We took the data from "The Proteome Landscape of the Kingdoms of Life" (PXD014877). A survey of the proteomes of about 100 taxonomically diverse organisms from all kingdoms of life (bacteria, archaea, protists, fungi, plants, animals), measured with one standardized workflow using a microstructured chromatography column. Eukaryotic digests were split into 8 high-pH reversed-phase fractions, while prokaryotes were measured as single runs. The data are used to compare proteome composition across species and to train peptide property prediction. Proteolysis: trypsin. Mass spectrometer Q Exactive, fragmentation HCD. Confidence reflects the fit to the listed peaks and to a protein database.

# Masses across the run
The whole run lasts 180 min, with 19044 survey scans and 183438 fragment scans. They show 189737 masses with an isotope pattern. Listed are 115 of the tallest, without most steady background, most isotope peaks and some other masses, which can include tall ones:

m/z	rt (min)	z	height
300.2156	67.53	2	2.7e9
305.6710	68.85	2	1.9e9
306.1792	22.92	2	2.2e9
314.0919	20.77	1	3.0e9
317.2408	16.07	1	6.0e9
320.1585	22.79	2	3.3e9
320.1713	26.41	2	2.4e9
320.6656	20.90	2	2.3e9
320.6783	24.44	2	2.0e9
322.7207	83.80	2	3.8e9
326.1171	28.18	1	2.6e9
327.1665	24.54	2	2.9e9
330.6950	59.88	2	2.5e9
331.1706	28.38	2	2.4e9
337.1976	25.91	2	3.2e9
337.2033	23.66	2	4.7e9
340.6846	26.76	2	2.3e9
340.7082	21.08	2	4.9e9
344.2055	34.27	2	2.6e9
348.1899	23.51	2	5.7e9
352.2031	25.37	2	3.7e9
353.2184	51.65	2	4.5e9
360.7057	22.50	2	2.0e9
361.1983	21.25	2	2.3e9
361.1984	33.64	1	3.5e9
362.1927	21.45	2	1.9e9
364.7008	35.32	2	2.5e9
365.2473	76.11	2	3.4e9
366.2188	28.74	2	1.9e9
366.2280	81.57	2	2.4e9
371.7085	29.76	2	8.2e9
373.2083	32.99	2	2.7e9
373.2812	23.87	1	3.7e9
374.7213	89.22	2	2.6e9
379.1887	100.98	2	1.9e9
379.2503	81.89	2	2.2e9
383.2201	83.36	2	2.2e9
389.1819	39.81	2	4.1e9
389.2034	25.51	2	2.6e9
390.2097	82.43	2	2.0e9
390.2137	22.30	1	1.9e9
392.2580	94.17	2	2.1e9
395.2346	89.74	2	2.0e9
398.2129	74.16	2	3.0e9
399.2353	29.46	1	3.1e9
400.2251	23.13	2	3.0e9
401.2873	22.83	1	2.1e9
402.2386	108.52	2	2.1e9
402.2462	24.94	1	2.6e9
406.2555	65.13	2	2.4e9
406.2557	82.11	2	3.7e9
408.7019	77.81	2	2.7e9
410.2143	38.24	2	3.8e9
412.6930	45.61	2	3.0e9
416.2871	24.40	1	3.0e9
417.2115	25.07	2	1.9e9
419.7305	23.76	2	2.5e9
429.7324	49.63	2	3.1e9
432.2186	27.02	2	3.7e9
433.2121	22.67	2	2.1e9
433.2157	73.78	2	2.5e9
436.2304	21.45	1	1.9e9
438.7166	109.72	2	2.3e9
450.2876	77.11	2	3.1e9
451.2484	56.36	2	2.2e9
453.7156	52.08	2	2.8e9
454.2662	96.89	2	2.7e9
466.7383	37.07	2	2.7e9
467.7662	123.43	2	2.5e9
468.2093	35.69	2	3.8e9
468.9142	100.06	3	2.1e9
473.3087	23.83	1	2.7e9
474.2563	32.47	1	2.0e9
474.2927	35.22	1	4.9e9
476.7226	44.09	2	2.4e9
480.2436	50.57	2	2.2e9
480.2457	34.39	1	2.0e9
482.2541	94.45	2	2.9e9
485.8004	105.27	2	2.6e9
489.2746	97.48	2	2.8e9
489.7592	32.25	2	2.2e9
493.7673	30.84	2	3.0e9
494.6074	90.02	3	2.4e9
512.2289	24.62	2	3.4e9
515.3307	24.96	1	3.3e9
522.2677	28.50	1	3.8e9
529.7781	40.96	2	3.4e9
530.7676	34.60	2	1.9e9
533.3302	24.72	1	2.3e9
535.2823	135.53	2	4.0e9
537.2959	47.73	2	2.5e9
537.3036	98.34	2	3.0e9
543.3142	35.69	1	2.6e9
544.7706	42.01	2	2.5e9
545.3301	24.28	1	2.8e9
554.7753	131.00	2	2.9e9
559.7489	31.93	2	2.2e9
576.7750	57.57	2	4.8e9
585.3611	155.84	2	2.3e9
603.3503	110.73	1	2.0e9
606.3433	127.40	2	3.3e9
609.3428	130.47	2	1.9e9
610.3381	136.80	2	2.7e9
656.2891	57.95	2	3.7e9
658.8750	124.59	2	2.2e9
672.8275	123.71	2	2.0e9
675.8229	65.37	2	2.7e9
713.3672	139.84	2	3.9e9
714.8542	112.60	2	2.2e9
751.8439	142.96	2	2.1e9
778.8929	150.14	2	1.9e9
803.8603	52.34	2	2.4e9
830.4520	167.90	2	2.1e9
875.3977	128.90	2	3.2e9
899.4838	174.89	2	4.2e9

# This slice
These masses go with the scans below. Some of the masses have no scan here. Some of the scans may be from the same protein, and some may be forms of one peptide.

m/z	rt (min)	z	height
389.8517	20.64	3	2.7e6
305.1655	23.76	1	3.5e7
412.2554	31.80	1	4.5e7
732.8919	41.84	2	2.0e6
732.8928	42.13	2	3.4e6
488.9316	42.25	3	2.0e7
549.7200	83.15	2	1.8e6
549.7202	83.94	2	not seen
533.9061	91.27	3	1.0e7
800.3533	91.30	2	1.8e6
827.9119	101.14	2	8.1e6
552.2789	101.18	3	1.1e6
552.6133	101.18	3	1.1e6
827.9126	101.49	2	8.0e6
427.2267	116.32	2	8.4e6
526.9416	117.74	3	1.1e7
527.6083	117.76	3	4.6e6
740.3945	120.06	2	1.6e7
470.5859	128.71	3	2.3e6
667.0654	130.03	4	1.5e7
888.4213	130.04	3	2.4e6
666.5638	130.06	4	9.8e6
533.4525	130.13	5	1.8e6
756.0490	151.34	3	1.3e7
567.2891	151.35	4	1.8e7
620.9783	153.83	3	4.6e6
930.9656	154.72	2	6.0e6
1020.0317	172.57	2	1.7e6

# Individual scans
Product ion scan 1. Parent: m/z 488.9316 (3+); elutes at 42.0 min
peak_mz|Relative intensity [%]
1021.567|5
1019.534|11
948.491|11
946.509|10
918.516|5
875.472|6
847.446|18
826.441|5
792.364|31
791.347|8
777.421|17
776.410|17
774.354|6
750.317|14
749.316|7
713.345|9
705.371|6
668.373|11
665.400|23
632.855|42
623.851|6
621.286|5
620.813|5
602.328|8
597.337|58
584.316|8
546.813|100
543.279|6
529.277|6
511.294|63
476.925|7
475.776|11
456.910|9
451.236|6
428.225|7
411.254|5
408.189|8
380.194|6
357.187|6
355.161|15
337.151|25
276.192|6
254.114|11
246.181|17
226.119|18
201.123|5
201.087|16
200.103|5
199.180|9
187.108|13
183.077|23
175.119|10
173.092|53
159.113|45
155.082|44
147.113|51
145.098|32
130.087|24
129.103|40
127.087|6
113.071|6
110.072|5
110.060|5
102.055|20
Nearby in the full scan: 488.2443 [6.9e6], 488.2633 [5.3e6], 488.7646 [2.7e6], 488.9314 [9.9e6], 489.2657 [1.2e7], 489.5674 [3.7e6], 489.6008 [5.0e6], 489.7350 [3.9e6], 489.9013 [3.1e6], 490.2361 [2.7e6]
Assigned peaks: 147.113 y1 +K, 246.181 y2 +V, 159.113 y3^2 +A, 665.400 y7, 411.254 y8^2 +R, 475.776 y9^2 +E, 511.294 y10^2 +A, 546.813 y11^2 +A, 597.337 y12^2 +T, 632.855 y13^2 +A, 668.373 y14^2 +A, 201.087 b2 +EA, 129.103 y1-H2O, 130.087 y1-NH3, 623.851 y13-H2O^2, 183.077 b2-H2O, 254.114 b3-H2O, 355.161 b4-H2O, 102.055 a1, 173.092 a2, 127.087 internal-PG-CO, 155.082 internal-PG, 226.119 internal-PGA, 357.187 internal-AER, 428.225 internal-AAER
Peptide: EAATAAERPPPGAVK [very strong, 99%]
Source protein: Adenosylhomocysteinase like 2 (AHCYL2, A0A8V0XM35)

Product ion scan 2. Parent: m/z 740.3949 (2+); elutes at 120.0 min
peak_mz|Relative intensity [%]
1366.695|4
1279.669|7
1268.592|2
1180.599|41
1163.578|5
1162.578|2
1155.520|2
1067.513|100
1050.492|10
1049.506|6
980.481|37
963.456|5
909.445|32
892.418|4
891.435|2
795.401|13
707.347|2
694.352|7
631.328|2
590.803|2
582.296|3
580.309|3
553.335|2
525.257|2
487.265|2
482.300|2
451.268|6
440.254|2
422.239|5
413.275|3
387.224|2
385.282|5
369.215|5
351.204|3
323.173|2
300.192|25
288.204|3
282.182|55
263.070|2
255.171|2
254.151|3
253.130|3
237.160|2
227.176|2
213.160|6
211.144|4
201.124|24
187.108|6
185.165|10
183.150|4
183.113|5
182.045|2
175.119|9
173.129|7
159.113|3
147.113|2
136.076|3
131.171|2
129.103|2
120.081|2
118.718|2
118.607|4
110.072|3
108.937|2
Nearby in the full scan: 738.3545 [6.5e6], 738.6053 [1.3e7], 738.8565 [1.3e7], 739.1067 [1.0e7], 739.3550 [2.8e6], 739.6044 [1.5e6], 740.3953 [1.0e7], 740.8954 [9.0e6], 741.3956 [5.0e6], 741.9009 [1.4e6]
Assigned peaks: 175.119 y1 +R, 288.204 y2 +L, 451.268 y3 +Y, 580.309 y4 +E, 694.352 y5 +N, 795.401 y6 +T, 909.445 y7 +N, 980.481 y8 +A, 1067.513 y9 +S, 1180.599 y10 +L, 590.803 y10^2, 1279.669 y11 +V, 1366.695 y12 +S, 201.124 b2 +LS, 300.192 b3 +V, 413.275 b4 +L, 891.435 y7-H2O, 892.418 y7-NH3, 963.456 y8-NH3, 1049.506 y9-H2O, 1050.492 y9-NH3, 525.257 y9-H2O^2, 1162.578 y10-H2O, 1163.578 y10-NH3, 631.328 y11-H2O^2, 183.113 b2-H2O, 282.182 b3-H2O, 482.300 b5-H2O, 553.335 b6-H2O, 173.129 a2, 385.282 a4, 159.113 internal-SV-CO, 185.165 internal-VL-CO, 187.108 internal-SV, 213.160 internal-VL, 387.224 internal-SVLS, 136.076 imm Y
Peptide: LSVLSANTNEYLR [very strong, 99%]
Source protein: mitogen-activated protein kinase kinase kinase (MAP3K5, A0A1D5PTJ8)

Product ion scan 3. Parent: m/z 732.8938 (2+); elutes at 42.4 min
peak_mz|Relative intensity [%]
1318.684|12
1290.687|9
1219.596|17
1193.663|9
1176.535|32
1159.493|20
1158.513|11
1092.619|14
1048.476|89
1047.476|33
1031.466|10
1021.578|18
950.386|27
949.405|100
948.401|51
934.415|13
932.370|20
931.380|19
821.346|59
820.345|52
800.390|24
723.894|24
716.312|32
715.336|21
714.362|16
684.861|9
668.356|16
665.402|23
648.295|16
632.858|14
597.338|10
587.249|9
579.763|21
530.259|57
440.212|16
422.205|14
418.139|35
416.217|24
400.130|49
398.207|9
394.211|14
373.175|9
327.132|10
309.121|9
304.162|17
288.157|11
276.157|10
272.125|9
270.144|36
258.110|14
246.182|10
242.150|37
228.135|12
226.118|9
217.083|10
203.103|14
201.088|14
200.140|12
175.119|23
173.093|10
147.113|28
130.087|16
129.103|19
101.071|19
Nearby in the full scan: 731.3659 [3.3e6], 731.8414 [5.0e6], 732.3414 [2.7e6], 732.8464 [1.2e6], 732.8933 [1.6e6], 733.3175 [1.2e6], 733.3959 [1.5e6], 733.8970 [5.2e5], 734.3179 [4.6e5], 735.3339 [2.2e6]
Same neutral mass as scan 1, at another charge and at about the same time. The peaks in common include that scan's b2, y1, y2, y7, y12^2 and y13^2.
Assigned peaks: 147.113 y1 +K, 246.182 y2 +V, 665.402 y7, 1021.578 y10 +AER, 1092.619 y11 +A, 1193.663 y12 +T, 597.338 y12^2, 632.858 y13^2 +A, 201.088 b2 +EA, 272.125 b3 +A, 373.175 b4 +T, 800.390 b8, 1219.596 b13, 1318.684 b14 +V, 129.103 y1-H2O, 130.087 y1-NH3, 173.093 a2, 1290.687 a14, 723.894 parent-H2O^2
Peptide: EAATAAERPPPGAVK [very strong, 99%]
Source protein: Adenosylhomocysteinase like 2 (AHCYL2, A0A8V0XM35)

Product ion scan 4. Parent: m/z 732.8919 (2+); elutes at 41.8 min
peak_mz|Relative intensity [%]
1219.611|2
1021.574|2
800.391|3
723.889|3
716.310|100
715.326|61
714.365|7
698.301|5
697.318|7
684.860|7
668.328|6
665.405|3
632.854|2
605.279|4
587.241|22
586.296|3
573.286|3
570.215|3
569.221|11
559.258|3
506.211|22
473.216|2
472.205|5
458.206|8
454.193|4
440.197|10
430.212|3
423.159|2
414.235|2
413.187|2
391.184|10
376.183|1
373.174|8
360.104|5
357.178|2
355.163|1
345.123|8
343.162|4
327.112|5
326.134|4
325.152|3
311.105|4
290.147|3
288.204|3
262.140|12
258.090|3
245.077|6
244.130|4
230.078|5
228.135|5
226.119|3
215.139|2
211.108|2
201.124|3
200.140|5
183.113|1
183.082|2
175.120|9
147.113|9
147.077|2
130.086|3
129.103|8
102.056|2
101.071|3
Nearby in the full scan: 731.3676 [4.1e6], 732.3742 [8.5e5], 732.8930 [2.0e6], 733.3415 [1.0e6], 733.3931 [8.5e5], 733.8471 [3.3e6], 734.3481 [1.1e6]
Same neutral mass as scan 1, at another charge and at about the same time. Shared peaks include that scan's y1, y7 and y13^2.
Assigned peaks: 147.113 y1 +K, 665.405 y7, 1021.574 y10 +AER, 632.854 y13^2 +ATA, 373.174 b4, 800.391 b8, 1219.611 b13, 129.103 y1-H2O, 130.086 y1-NH3, 355.163 b4-H2O, 102.056 a1, 244.130 a3, 723.889 parent-H2O^2
Peptide: EAATAAERPPPGAVK [weak, 60%]; else something unlisted [weak, 40%]
Source protein: Adenosylhomocysteinase like 2 (AHCYL2, A0A8V0XM35), if the peptide is right

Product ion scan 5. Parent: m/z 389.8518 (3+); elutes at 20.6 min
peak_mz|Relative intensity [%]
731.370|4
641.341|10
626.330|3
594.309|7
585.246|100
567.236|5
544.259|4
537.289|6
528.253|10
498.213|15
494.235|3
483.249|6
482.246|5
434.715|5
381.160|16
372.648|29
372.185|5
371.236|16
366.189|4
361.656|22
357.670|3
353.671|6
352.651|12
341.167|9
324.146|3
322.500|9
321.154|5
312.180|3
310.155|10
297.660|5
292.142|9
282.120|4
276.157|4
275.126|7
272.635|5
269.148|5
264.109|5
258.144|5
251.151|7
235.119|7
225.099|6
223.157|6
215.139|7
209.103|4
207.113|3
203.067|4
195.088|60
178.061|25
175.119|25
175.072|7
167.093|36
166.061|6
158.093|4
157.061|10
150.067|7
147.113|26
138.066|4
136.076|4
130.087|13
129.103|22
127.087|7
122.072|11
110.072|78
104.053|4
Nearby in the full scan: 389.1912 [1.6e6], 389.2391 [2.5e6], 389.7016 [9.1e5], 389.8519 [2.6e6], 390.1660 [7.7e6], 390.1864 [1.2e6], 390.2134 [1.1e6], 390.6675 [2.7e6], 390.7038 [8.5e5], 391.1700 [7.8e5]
Assigned peaks: 175.119 y1 +R, 312.180 y2 +H, 537.289 y4 +PQ, 269.148 y4^2, 731.370 y5 +H(cam), 366.189 y5^2, 434.715 y6^2 +H, 483.249 y7^2 +P, 322.500 y7^3, 203.067 b2 +SD, 158.093 y1-NH3, 175.072 a2, 110.072 imm H
Peptide: SDPHH(cam)PQHR [moderate, 65%]; else SDPHHPQH(cam)R [very weak, 5%]; else something unlisted [very weak, 30%]
These differ only in where the modification sits.
Source protein: Adenosylhomocysteinase like 2 (AHCYL2, A0A8V0XM35), if the peptide is right

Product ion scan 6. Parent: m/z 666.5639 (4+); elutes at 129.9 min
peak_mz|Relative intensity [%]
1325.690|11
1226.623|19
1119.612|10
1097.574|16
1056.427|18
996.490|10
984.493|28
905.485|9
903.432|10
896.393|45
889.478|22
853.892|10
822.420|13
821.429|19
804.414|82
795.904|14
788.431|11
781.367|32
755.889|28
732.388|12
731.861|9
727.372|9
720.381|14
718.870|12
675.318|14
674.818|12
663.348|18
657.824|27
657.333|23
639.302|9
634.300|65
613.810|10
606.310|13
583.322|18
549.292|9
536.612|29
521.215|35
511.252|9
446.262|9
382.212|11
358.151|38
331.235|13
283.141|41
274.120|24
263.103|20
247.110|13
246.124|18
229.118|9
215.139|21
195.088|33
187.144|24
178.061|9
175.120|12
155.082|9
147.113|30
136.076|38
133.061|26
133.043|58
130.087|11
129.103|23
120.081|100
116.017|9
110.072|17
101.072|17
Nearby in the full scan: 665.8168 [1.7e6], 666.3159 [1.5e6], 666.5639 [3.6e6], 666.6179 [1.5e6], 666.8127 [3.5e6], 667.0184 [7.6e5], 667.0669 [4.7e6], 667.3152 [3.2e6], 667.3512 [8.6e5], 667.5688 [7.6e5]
Assigned peaks: 147.113 y1 +K, 331.235 y3 +AL, 446.262 y4 +D, 583.322 y5 +H, 720.381 y6 +H, 821.429 y7 +T, 984.493 y8 +Y, 1097.574 y9 +L, 549.292 y9^2, 1226.623 y10 +E, 613.810 y10^2, 1325.690 y11 +V, 663.348 y11^2, 727.372 y12^2 +Q, 755.889 y13^2 +G, 804.414 y14^2 +P, 536.612 y14^3, 195.088 b2 +GH, 358.151 b3 +Y, 521.215 b4 +Y, 634.300 b5 +L, 781.367 b6 +F, 896.393 b7 +D, 1056.427 b8 +C(cam), 129.103 y1-H2O, 130.087 y1-NH3, 718.870 y12-NH3^2, 795.904 y14-NH3^2, 155.082 internal-PG, 229.118 internal-VE, 263.103 internal-FD, 283.141 internal-PGQ, 382.212 internal-PGQV, 511.252 internal-PGQVE, 101.072 imm Q, 110.072 imm H, 120.081 imm F, 133.043 imm C(cam), 136.076 imm Y
Peptide: GHYYLFDC(cam)PGQVELYTHHDALK [very strong, 99%]
Source protein: GPN-loop GTPase 2 (GPN2, A0A8V0YKD1)

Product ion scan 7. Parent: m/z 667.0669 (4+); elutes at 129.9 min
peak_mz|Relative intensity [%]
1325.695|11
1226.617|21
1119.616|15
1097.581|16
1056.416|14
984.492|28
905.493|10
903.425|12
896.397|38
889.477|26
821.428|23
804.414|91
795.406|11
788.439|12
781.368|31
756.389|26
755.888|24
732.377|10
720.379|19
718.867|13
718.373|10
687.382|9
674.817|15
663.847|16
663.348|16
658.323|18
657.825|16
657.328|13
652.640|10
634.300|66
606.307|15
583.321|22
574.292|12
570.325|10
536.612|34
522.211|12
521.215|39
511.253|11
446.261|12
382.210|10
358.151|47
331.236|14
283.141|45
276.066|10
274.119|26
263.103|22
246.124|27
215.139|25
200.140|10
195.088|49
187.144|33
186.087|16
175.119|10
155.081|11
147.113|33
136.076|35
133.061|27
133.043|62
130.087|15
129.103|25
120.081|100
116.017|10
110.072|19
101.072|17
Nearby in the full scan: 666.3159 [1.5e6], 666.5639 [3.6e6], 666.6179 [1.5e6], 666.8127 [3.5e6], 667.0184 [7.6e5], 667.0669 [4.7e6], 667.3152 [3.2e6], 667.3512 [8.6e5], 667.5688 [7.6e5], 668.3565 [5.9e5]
Assigned peaks: 147.113 y1 +K, 331.236 y3 +AL, 446.261 y4 +D, 583.321 y5 +H, 720.379 y6 +H, 821.428 y7 +T, 984.492 y8 +Y, 1097.581 y9 +L, 1226.617 y10 +E, 1325.695 y11 +V, 663.348 y11^2, 755.888 y13^2 +GQ, 804.414 y14^2 +P, 536.612 y14^3, 195.088 b2 +GH, 358.151 b3 +Y, 521.215 b4 +Y, 634.300 b5 +L, 781.368 b6 +F, 896.397 b7 +D, 129.103 y1-H2O, 130.087 y1-NH3, 718.373 y12-H2O^2, 718.867 y12-NH3^2, 795.406 y14-H2O^2, 606.307 a5, 155.081 internal-PG, 186.087 internal-GQ, 263.103 internal-FD, 276.066 internal-DC(cam), 283.141 internal-PGQ, 382.210 internal-PGQV, 511.253 internal-PGQVE, 101.072 imm Q, 110.072 imm H, 120.081 imm F, 133.043 imm C(cam), 136.076 imm Y, 663.847 y11^2 13C, 756.389 y13^2 13C
Peptide: GHYYLFDC(cam)PGQVELYTHHDALK picked at isotope +2 [very strong, 99%]
Source protein: GPN-loop GTPase 2 (GPN2, A0A8V0YKD1)

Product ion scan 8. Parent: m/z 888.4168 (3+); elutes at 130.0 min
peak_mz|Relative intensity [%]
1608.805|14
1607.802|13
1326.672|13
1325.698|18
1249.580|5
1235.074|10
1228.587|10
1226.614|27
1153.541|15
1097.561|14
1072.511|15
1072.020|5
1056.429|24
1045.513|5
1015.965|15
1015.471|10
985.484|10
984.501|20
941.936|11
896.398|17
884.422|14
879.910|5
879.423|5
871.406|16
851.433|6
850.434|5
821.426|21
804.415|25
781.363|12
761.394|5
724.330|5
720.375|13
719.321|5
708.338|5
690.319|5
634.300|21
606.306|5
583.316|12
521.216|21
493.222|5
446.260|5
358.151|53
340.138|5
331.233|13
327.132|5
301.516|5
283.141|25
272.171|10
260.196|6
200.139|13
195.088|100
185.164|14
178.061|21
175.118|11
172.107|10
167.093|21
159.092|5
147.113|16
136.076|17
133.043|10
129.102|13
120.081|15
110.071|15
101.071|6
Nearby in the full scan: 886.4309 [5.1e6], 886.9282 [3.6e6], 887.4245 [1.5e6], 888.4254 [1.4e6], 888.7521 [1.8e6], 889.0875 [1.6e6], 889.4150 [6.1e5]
The same neutral mass as scan 6, in a different charge state and at about the same time. Shared peaks include that scan's y5, y6, y7, y8, y9, y10, y11 and y14^2.
Assigned peaks: 147.113 y1 +K, 260.196 y2 +L, 331.233 y3 +A, 446.260 y4 +D, 583.316 y5 +H, 720.375 y6 +H, 821.426 y7 +T, 984.501 y8 +Y, 1097.561 y9 +L, 1226.614 y10 +E, 1325.698 y11 +V, 1607.802 y14 +PGQ, 804.415 y14^2, 884.422 y15^2 +C(cam), 941.936 y16^2 +D, 1015.471 y17^2 +F, 1072.020 y18^2 +L, 1153.541 y19^2 +Y, 1235.074 y20^2 +Y, 195.088 b2 +GH, 358.151 b3 +Y, 521.216 b4 +Y, 634.300 b5 +L, 781.363 b6 +F, 896.398 b7 +D, 1056.429 b8 +C(cam), 719.321 b12^2, 129.102 y1-H2O, 340.138 b3-H2O, 167.093 a2, 493.222 a4, 606.306 a5, 283.141 internal-PGQ, 327.132 internal-YY, 101.071 imm Q, 110.071 imm H, 120.081 imm F, 133.043 imm C(cam), 136.076 imm Y, 1015.965 y17^2 13C, 1608.805 y14 13C
Peptide: GHYYLFDC(cam)PGQVELYTHHDALK [very strong, 99%]
Source protein: GPN-loop GTPase 2 (GPN2, A0A8V0YKD1)

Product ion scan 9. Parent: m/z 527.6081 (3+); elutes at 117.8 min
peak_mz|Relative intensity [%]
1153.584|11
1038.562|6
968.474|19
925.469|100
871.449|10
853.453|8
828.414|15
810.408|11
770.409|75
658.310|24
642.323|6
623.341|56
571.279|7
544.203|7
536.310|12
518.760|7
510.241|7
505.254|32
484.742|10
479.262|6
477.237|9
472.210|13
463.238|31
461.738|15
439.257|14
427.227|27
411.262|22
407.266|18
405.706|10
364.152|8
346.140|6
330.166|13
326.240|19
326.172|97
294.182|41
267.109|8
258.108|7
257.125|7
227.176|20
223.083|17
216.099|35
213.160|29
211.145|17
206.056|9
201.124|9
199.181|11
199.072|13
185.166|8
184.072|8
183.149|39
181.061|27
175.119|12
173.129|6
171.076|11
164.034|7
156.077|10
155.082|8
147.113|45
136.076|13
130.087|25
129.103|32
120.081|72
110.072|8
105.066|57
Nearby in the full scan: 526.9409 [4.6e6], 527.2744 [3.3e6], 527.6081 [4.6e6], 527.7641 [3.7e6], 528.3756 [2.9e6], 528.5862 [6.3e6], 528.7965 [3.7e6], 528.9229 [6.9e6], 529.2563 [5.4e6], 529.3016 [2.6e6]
Assigned peaks: 175.119 y1 +R, 472.210 y3 +C(cam)H, 571.279 y4 +V, 658.310 y5 +S, 828.414 y7 +GL, 925.469 y8 +P, 463.238 y8^2, 1038.562 y9 +I, 1153.584 y10 +D, 216.099 b2 +SQ, 810.408 y7-H2O, 405.706 y7-H2O^2, 199.072 b2-NH3, 326.172 internal-PID, 439.257 internal-PIDI, 536.310 internal-PIDIP, 110.072 imm H
Peptide: SQPIDIPGLSVC(cam)HR picked at isotope +2 [very strong, 99%]
Source protein: mitogen-activated protein kinase kinase kinase (MAP3K5, A0A1D5PTJ8)

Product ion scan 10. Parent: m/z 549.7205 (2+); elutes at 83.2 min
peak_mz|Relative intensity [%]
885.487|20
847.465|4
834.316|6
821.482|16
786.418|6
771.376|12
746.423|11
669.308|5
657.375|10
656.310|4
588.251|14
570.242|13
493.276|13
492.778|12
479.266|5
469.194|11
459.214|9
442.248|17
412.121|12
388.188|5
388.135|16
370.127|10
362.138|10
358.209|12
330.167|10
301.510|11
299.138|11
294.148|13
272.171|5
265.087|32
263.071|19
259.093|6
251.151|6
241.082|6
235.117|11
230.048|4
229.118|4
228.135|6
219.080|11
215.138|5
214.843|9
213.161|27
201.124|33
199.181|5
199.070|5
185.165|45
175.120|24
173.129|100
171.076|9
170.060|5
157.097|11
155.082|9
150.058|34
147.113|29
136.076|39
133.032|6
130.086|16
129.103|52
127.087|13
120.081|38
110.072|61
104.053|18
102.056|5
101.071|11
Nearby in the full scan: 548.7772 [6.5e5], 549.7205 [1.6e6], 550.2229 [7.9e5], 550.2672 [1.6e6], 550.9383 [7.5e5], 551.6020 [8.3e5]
Assigned peaks: 150.058 y1 +M, 265.087 y2 +D, 412.121 y3 +M(ox), 201.124 b2 +TV, 330.167 b3 +E, 459.214 b4 +E, 588.251 b5 +E, 834.316 y7-CH4SO, 570.242 b5-H2O, 669.308 b6-H2O, 173.129 a2, 362.138 internal-VM(ox)D, 370.127 internal-EEE-H2O, 388.135 internal-EEE, 102.056 imm E, 104.053 imm M
Peptide: TVEEEVM(ox)DM [very strong, 99%]
Source protein: GPN-loop GTPase 2 (GPN2, A0A8V0YKD1)

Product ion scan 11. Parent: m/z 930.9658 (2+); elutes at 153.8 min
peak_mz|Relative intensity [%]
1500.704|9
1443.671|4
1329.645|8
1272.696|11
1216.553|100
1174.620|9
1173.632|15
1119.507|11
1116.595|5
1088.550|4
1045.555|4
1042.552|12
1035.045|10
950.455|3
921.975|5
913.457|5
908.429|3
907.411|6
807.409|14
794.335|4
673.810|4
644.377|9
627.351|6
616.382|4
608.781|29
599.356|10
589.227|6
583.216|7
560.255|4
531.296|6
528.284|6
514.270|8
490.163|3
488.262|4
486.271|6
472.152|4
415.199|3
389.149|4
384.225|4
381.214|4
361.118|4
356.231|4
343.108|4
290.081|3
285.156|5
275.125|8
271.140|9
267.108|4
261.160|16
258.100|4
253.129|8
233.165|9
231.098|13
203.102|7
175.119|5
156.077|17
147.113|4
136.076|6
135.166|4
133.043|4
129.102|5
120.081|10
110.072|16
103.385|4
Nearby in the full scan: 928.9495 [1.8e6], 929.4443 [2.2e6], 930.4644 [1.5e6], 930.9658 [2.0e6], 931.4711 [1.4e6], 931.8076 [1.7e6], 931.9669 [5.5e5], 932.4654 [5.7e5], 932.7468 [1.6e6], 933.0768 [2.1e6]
Assigned peaks: 147.113 y1 +K, 488.262 y4 +HFG, 1045.555 y9, 1116.595 y10 +A, 1173.632 y11 +G, 1272.696 y12 +V, 361.118 b3 +EAC(cam), 490.163 b4 +E, 589.227 b5 +V, 129.102 y1-H2O, 343.108 b3-H2O, 472.152 b4-H2O, 110.072 imm H, 120.081 imm F, 133.043 imm C(cam)
Peptide: EAC(cam)EVVGATLETLHFGK [strong, 95%]
Source protein: mitogen-activated protein kinase kinase kinase (MAP3K5, A0A1D5PTJ8)
Another precursor seems to contribute: LFVGNLPPDITEEEMR, charge 2, m/z 930.46; its peaks: 175.119 y1, 261.160 b2, 531.296 b5, 644.377 b6, 794.335 y6, 1119.507 y9, 1216.553 y10, 1329.645 y11, 1443.671 y12, 1500.704 y13

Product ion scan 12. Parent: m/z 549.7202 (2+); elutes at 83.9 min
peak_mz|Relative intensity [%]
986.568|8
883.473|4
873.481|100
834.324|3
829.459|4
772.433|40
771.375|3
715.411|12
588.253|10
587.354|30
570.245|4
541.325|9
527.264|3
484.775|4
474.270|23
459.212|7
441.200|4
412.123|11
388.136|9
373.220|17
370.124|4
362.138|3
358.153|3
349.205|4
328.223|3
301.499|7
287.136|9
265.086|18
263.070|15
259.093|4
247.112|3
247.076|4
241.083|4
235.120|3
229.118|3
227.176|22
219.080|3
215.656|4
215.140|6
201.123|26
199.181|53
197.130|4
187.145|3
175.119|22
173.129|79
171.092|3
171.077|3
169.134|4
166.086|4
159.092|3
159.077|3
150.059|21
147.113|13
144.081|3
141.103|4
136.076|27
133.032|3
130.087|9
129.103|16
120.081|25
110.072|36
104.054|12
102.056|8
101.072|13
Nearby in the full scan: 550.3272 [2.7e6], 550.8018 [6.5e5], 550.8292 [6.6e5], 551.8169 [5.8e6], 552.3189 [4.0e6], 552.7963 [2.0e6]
The same precursor as scan 10. Shared peaks include scan 10's b2, b4, b5, y1, y2 and y3.
Assigned peaks: 150.059 y1 +M, 265.086 y2 +D, 412.123 y3 +M(ox), 201.123 b2 +TV, 459.212 b4 +EE, 588.253 b5 +E, 247.076 y2-H2O, 834.324 y7-CH4SO, 441.200 b4-H2O, 570.245 b5-H2O, 173.129 a2, 362.138 internal-VM(ox)D, 370.124 internal-EEE-H2O, 388.136 internal-EEE, 102.056 imm E, 104.054 imm M
Peptide: TVEEEVM(ox)DM [very strong, 99%]
Source protein: GPN-loop GTPase 2 (GPN2, A0A8V0YKD1)

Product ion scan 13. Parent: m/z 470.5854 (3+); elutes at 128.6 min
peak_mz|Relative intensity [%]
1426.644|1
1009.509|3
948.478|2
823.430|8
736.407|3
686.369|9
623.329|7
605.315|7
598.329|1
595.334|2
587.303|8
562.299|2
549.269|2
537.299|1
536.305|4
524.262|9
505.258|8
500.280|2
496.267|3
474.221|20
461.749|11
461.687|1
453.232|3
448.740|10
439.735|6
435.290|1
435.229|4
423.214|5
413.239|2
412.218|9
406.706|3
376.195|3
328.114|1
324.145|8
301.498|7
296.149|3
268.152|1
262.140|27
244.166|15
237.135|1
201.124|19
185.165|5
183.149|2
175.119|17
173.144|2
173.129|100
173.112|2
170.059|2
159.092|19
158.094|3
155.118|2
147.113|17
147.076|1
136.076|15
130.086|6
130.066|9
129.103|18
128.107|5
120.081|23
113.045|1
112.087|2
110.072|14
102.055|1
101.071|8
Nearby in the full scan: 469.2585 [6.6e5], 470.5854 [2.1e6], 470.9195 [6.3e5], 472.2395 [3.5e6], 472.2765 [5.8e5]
Assigned peaks: 147.113 y1 +K, 262.140 y2 +D, 474.221 y4 +PD, 587.303 y5 +L, 686.369 y6 +V, 823.430 y7 +H, 412.218 y7^2, 1009.509 y8 +W, 505.258 y8^2, 605.315 y10^2 +SI, 201.124 b2 +TV, 129.103 y1-H2O, 130.086 y1-NH3, 173.129 a2, 237.135 internal-HV, 296.149 internal-WH-CO, 324.145 internal-WH, 328.114 internal-PDD, 423.214 internal-WHV, 524.262 internal-SIWH, 110.072 imm H, 159.092 imm W
Peptide: TVSIWHVLPDDK [very strong, 99%]
Source protein: mitogen-activated protein kinase kinase kinase (MAP3K5, A0A1D5PTJ8)

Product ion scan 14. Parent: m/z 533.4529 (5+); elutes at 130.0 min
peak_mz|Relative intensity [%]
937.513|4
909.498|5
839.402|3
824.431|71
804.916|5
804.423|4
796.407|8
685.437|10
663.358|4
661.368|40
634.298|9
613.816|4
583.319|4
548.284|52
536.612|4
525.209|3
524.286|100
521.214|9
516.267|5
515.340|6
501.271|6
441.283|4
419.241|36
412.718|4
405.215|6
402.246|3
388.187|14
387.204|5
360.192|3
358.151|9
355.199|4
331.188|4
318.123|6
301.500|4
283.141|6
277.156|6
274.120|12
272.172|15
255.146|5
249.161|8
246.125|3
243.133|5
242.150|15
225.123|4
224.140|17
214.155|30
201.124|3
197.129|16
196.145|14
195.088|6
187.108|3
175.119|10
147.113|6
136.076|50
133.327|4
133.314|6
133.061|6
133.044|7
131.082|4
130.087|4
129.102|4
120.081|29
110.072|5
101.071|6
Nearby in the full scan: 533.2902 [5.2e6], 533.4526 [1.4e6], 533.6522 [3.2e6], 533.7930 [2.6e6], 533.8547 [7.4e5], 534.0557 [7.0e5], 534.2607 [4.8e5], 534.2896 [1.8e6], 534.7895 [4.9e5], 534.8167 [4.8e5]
Same neutral mass as scan 8, at another charge and at about the same time. Recurring here: that scan's b2, b3, b4, b5, y1, y5 and y14^2.
Assigned peaks: 147.113 y1 +K, 583.319 y5, 613.816 y10^2, 804.423 y14^2, 536.612 y14^3, 195.088 b2 +GH, 358.151 b3 +Y, 521.214 b4 +Y, 634.298 b5 +L, 129.102 y1-H2O, 130.087 y1-NH3, 101.071 imm Q, 110.072 imm H, 120.081 imm F, 133.044 imm C(cam), 136.076 imm Y
Peptide: GHYYLFDC(cam)PGQVELYTHHDALK [strong, 90%]
Source protein: GPN-loop GTPase 2 (GPN2, A0A8V0YKD1)

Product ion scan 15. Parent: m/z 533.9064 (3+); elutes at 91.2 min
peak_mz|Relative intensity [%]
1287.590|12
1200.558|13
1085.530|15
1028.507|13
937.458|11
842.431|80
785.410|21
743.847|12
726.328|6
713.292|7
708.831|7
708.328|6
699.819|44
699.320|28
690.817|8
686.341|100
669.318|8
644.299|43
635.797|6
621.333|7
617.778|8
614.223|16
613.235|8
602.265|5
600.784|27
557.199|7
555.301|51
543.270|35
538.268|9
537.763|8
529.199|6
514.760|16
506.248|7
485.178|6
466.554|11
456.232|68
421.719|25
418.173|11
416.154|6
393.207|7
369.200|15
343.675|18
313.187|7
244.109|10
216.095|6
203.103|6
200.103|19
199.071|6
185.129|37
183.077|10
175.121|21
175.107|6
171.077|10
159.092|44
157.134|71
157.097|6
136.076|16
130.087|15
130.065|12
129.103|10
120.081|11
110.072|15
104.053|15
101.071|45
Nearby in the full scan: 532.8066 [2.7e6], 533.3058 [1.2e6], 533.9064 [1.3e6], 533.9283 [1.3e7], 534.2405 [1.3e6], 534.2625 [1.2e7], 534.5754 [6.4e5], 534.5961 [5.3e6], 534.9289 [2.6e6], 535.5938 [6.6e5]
Assigned peaks: 175.121 y1 +R, 621.333 y5, 937.458 y8 +GMQ, 537.763 y9^2 +H, 617.778 y10^2 +C(cam), 699.320 y11^2 +Y, 203.103 b2 +TT, 713.292 b12^2, 175.107 a2, 101.071 imm Q, 104.053 imm M, 110.072 imm H, 120.081 imm F, 136.076 imm Y, 538.268 y9^2 13C, 699.819 y11^2 13C
Peptide: TTYC(cam)HGMQEFLGR [strong, 90%]
Source protein: GPN-loop GTPase 2 (GPN2, A0A8V0YKD1)

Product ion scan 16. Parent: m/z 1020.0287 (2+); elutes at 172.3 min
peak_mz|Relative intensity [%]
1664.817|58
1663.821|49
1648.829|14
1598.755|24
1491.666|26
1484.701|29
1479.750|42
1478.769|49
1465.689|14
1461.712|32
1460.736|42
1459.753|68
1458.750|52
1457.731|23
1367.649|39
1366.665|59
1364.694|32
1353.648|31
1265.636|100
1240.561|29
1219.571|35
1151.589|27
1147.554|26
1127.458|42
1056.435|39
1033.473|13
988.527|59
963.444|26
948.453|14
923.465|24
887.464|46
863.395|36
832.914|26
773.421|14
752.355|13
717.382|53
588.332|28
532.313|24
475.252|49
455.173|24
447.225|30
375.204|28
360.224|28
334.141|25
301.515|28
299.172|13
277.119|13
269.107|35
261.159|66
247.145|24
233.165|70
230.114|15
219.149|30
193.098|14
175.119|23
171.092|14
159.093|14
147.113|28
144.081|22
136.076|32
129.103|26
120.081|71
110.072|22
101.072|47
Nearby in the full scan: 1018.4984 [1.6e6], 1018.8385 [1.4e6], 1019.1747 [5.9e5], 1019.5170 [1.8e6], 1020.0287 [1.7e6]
Assigned peaks: 147.113 y1 +K, 360.224 y3 +VN, 475.252 y4 +D, 588.332 y5 +L, 717.382 y6 +E, 988.527 y9 +TAV, 1265.636 y11 +NY, 1364.694 y12 +V, 1478.769 y13 +N, 1648.829 y15 +GL, 261.159 b2 +LF, 447.225 b4 +EG, 773.421 b7 +LNV, 887.464 b8 +N, 1151.589 b10 +YT, 129.103 y1-H2O, 1460.736 y13-H2O, 1461.712 y13-NH3, 233.165 a2, 277.119 internal-FE, 334.141 internal-FEG, 120.081 imm F, 136.076 imm Y
Peptide: LFEGLNVNYTAVELDVNK picked at isotope +1 [very strong, 99%]
Source protein: Glutaredoxin-2, mitochondrial (GLRX2, A0A8V0YF58)

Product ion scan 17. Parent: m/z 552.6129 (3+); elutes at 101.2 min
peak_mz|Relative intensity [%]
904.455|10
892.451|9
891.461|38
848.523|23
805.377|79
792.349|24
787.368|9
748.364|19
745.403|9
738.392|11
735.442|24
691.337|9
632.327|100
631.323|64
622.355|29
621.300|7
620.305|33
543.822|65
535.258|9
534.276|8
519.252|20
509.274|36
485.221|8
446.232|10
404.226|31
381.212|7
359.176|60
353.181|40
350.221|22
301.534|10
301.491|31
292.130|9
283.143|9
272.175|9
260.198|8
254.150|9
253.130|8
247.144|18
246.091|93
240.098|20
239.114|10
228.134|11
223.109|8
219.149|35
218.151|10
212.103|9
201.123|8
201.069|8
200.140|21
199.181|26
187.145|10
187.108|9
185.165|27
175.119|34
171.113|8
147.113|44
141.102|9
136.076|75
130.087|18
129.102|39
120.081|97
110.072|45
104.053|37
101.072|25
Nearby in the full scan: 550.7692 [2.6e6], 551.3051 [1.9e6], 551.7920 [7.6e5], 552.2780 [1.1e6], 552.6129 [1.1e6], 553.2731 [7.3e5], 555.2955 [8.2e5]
Assigned peaks: 175.119 y1 +R, 404.226 y3 +TQ, 519.252 y4 +D, 620.305 y5 +T, 691.337 y6 +A, 748.364 y7 +G, 805.377 y8 +G, 904.455 y9 +V, 247.144 b2 +VF, 787.368 y8-H2O, 219.149 a2, 292.130 internal-GSF, 101.072 imm Q, 120.081 imm F
Peptide: VFVNGSFVGGATDTQR picked at isotope +1 [very strong, 98%]
Source protein: Glutaredoxin-2, mitochondrial (GLRX2, A0A8V0YF58)

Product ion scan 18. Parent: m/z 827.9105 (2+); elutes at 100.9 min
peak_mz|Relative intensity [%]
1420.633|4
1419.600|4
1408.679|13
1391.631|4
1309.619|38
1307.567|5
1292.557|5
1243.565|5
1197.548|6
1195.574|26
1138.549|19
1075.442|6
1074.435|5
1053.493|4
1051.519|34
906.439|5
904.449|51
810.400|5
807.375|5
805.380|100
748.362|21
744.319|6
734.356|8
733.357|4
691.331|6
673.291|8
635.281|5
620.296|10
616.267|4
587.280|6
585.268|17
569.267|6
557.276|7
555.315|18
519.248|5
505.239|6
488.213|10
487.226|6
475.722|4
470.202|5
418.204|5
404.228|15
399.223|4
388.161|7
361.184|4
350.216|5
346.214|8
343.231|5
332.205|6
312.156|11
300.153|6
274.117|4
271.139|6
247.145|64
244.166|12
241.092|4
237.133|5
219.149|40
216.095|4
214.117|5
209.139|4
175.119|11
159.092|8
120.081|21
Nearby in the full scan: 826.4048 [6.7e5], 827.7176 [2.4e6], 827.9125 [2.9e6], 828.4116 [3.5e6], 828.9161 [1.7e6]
Assigned peaks: 175.119 y1 +R, 404.228 y3 +TQ, 519.248 y4 +D, 620.296 y5 +T, 691.331 y6 +A, 748.362 y7 +G, 805.380 y8 +G, 904.449 y9 +V, 1051.519 y10 +F, 1138.549 y11 +S, 1195.574 y12 +G, 1309.619 y13 +N, 1408.679 y14 +V, 247.145 b2 +VF, 346.214 b3 +V, 587.280 b6-NH3, 733.357 b7-H2O, 734.356 b7-NH3, 219.149 a2, 214.117 internal-VN, 271.139 internal-VNG, 120.081 imm F
Peptide: VFVNGSFVGGATDTQR [very strong, 99%]
Source protein: Glutaredoxin-2, mitochondrial (GLRX2, A0A8V0YF58)

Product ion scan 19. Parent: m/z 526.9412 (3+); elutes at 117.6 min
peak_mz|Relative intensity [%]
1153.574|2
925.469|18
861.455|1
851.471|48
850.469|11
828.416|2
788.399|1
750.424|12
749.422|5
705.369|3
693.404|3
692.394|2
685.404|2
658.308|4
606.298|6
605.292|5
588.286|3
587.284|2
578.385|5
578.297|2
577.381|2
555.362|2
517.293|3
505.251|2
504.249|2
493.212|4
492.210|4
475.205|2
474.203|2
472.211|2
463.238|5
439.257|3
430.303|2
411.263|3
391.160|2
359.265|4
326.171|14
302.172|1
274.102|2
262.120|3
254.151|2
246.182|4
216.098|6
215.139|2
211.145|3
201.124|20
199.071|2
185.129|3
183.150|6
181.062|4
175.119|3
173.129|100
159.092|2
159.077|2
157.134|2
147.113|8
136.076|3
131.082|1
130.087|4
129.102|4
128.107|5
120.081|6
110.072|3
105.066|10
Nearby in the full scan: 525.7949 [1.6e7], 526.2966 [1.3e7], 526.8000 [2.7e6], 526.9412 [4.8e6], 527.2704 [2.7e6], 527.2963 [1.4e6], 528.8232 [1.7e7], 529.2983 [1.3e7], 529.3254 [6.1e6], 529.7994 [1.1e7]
Assigned peaks: 175.119 y1 +R, 472.211 y3 +C(cam)H, 658.308 y5 +SV, 828.416 y7 +GL, 925.469 y8 +P, 463.238 y8^2, 1153.574 y10 +DI, 216.098 b2 +SQ, 199.071 b2-NH3, 110.072 imm H
Peptide: SQPIDIPGLSVC(cam)HR [strong, 90%]
Source protein: mitogen-activated protein kinase kinase kinase (MAP3K5, A0A1D5PTJ8)

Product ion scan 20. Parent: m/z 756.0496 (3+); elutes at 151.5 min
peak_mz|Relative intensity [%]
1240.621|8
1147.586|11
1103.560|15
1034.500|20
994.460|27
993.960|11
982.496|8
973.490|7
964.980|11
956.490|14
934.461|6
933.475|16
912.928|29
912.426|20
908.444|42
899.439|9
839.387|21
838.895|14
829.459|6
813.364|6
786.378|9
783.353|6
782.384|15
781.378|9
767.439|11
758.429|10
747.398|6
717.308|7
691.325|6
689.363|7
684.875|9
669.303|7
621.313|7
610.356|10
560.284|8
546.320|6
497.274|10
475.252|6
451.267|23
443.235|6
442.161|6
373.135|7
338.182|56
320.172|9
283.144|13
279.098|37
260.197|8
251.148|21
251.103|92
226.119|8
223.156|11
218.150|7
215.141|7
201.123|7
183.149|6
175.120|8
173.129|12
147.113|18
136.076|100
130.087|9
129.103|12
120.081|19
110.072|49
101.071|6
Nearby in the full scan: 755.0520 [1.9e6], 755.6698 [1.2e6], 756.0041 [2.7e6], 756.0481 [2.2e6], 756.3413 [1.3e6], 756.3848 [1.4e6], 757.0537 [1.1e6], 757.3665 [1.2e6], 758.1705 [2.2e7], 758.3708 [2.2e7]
Assigned peaks: 147.113 y1 +K, 218.150 y2 +A, 475.252 y4 +EQ, 691.325 y6 +TD, 1034.500 y9 +TEL, 1147.586 y10 +L, 908.444 y16^2, 964.980 y17^2 +L, 201.123 b2 +SL, 338.182 b3 +H, 451.267 b4 +L, 982.496 b9, 560.284 b10^2 +H, 129.103 y1-H2O, 130.087 y1-NH3, 899.439 y16-H2O^2, 320.172 b3-H2O, 173.129 a2, 373.135 internal-DEQ, 669.303 internal-PTFDAH, 101.071 imm Q, 110.072 imm H, 120.081 imm F
Peptide: SLHLPTFDAHLTELTDEQAK [very strong, 99%]
Source protein: Adenosylhomocysteinase like 2 (AHCYL2, A0A8V0XM35)

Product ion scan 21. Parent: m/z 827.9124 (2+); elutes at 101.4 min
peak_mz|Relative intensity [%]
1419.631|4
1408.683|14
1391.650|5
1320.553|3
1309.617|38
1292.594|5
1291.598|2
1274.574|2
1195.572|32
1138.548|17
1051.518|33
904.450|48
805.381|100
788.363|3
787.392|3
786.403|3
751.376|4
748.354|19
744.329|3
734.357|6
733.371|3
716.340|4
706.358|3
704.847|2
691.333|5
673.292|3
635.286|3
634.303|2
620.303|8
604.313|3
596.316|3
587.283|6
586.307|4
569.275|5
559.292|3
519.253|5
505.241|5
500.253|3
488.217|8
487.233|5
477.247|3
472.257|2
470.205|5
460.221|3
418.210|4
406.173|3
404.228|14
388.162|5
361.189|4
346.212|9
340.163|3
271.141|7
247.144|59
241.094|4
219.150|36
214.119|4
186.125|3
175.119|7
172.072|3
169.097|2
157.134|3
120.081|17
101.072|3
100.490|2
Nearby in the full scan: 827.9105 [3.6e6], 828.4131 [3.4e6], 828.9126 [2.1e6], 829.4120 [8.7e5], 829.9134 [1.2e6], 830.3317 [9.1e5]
Same precursor as scan 18. The peaks in common include that scan's y7, y8, y9, y10, y11, y12, y13 and y14.
Assigned peaks: 175.119 y1 +R, 404.228 y3 +TQ, 519.253 y4 +D, 620.303 y5 +T, 691.333 y6 +A, 748.354 y7 +G, 805.381 y8 +G, 904.450 y9 +V, 1051.518 y10 +F, 1138.548 y11 +S, 1195.572 y12 +G, 1309.617 y13 +N, 1408.683 y14 +V, 704.847 y14^2, 247.144 b2 +VF, 346.212 b3 +V, 604.313 b6 +NGS, 751.376 b7 +F, 788.363 y8-NH3, 1291.598 y13-H2O, 1292.594 y13-NH3, 1391.650 y14-NH3, 500.253 b5-NH3, 587.283 b6-NH3, 733.371 b7-H2O, 734.357 b7-NH3, 219.150 a2, 172.072 internal-NG, 186.125 internal-VN-CO, 214.119 internal-VN, 271.141 internal-VNG, 361.189 internal-FVN, 406.173 internal-NGSF, 418.210 internal-FVNG, 101.072 imm Q, 120.081 imm F
Peptide: VFVNGSFVGGATDTQR [very strong, 99%]
Source protein: Glutaredoxin-2, mitochondrial (GLRX2, A0A8V0YF58)

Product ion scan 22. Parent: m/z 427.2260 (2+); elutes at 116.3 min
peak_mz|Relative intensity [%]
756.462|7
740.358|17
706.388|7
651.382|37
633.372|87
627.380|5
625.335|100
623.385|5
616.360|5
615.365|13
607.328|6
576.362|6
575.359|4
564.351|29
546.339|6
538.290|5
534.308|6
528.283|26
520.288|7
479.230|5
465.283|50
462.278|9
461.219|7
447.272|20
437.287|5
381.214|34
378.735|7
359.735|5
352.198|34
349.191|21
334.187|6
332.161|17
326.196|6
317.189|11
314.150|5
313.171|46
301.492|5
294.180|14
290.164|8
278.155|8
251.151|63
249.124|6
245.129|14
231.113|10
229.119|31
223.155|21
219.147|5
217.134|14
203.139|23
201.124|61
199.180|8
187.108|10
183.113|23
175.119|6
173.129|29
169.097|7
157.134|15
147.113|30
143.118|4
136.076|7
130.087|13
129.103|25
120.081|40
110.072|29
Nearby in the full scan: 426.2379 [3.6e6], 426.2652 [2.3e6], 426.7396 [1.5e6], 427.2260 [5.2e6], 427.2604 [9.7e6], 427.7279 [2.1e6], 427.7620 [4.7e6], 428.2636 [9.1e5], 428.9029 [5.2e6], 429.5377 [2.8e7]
Assigned peaks: 147.113 y1 +K, 294.180 y2 +F, 381.214 y3 +S, 528.283 y4 +F, 625.335 y5 +P, 313.171 y5^2, 740.358 y6 +D, 229.119 b2 +ID, 129.103 y1-H2O, 130.087 y1-NH3, 607.328 y5-H2O, 201.124 a2, 314.150 internal-PFS-H2O, 332.161 internal-PFS, 479.230 internal-PFSF, 120.081 imm F
Peptide: IDPFSFK [strong, 95%]
Source protein: mitogen-activated protein kinase kinase kinase (MAP3K5, A0A1D5PTJ8)

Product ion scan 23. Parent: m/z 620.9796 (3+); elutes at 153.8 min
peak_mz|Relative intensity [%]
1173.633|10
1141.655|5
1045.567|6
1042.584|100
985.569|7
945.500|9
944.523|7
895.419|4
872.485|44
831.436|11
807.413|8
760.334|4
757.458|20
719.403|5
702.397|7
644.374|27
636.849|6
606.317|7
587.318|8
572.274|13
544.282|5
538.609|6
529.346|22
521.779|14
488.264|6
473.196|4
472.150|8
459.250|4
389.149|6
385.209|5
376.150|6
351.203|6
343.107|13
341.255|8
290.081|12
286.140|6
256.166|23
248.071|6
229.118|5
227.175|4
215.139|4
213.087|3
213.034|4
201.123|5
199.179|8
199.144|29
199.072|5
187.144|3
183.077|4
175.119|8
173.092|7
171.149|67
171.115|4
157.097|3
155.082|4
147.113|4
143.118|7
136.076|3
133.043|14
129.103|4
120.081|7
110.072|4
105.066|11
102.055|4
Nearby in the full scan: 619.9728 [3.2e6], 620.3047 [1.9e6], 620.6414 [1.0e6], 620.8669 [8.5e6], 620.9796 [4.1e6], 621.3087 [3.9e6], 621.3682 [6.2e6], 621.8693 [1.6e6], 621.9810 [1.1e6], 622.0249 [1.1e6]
Same neutral mass as scan 11, at another charge and at about the same time. Recurring here: that scan's y1, y4, y9 and y11.
Assigned peaks: 147.113 y1 +K, 351.203 y3 +FG, 488.264 y4 +H, 702.397 y6 +TL, 831.436 y7 +E, 944.523 y8 +L, 1045.567 y9 +T, 1173.633 y11 +GA, 587.318 y11^2, 636.849 y12^2 +V, 129.103 y1-H2O, 183.077 b2-H2O, 343.107 b3-H2O, 472.150 b4-H2O, 102.055 a1, 173.092 a2, 110.072 imm H, 120.081 imm F, 133.043 imm C(cam)
Peptide: EAC(cam)EVVGATLETLHFGK [very strong, 99%]
Source protein: mitogen-activated protein kinase kinase kinase (MAP3K5, A0A1D5PTJ8)

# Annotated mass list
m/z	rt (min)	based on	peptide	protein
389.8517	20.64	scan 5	SDPHH(cam)PQHR (uncertain)	AHCYL2, if the peptide is right
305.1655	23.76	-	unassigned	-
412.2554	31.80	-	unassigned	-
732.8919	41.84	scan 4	EAATAAERPPPGAVK (uncertain)	AHCYL2, if the peptide is right
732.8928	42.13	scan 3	EAATAAERPPPGAVK	AHCYL2
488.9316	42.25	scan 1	EAATAAERPPPGAVK	AHCYL2
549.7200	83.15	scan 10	TVEEEVM(ox)DM	GPN2
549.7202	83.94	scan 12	TVEEEVM(ox)DM	GPN2
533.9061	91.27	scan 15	TTYC(cam)HGMQEFLGR	GPN2
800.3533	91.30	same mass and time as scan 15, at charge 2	TTYC(cam)HGMQEFLGR	GPN2
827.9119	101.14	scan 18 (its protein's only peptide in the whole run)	VFVNGSFVGGATDTQR	GLRX2 (rests on one peptide)
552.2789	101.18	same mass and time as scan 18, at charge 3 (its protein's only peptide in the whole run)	VFVNGSFVGGATDTQR	GLRX2 (rests on one peptide)
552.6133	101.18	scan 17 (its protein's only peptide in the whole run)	VFVNGSFVGGATDTQR picked at isotope +1	GLRX2 (rests on one peptide)
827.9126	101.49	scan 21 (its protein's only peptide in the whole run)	VFVNGSFVGGATDTQR	GLRX2 (rests on one peptide)
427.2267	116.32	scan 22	IDPFSFK	MAP3K5
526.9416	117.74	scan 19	SQPIDIPGLSVC(cam)HR	MAP3K5
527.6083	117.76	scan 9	SQPIDIPGLSVC(cam)HR picked at isotope +2	MAP3K5
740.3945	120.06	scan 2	LSVLSANTNEYLR	MAP3K5
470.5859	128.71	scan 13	TVSIWHVLPDDK	MAP3K5
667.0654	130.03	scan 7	GHYYLFDC(cam)PGQVELYTHHDALK picked at isotope +2	GPN2
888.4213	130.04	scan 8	GHYYLFDC(cam)PGQVELYTHHDALK	GPN2
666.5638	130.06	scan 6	GHYYLFDC(cam)PGQVELYTHHDALK	GPN2
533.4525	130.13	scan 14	GHYYLFDC(cam)PGQVELYTHHDALK	GPN2
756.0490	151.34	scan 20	SLHLPTFDAHLTELTDEQAK	AHCYL2
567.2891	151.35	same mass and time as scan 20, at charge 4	SLHLPTFDAHLTELTDEQAK	AHCYL2
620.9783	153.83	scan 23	EAC(cam)EVVGATLETLHFGK	MAP3K5
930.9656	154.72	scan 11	EAC(cam)EVVGATLETLHFGK	MAP3K5
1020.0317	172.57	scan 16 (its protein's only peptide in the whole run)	LFEGLNVNYTAVELDVNK picked at isotope +1	GLRX2 (rests on one peptide)

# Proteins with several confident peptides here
- Scans 1, 3 and 20: 2 peptides of Adenosylhomocysteinase like 2 (AHCYL2, A0A8V0XM35). These scans cover residues 43-57 and 565-584 of its 601 residues. Scans 4 and 5 may belong here too.
- Scans 2, 9, 11, 13, 19, 22 and 23: 5 peptides of mitogen-activated protein kinase kinase kinase (MAP3K5, A0A1D5PTJ8). These scans cover residues 98-114, 565-576, 931-943, 973-979 and 1268-1281 of its 1354 residues.
- Scans 6, 7, 8, 10, 12, 14 and 15: 3 peptides of GPN-loop GTPase 2 (GPN2, A0A8V0YKD1). These scans cover residues 26-38, 107-128 and 305-313 of its 313 residues.
- Scans 16, 17, 18 and 21: 2 peptides of Glutaredoxin-2, mitochondrial (GLRX2, A0A8V0YF58). These scans cover residues 66-83 and 104-119 of its 143 residues.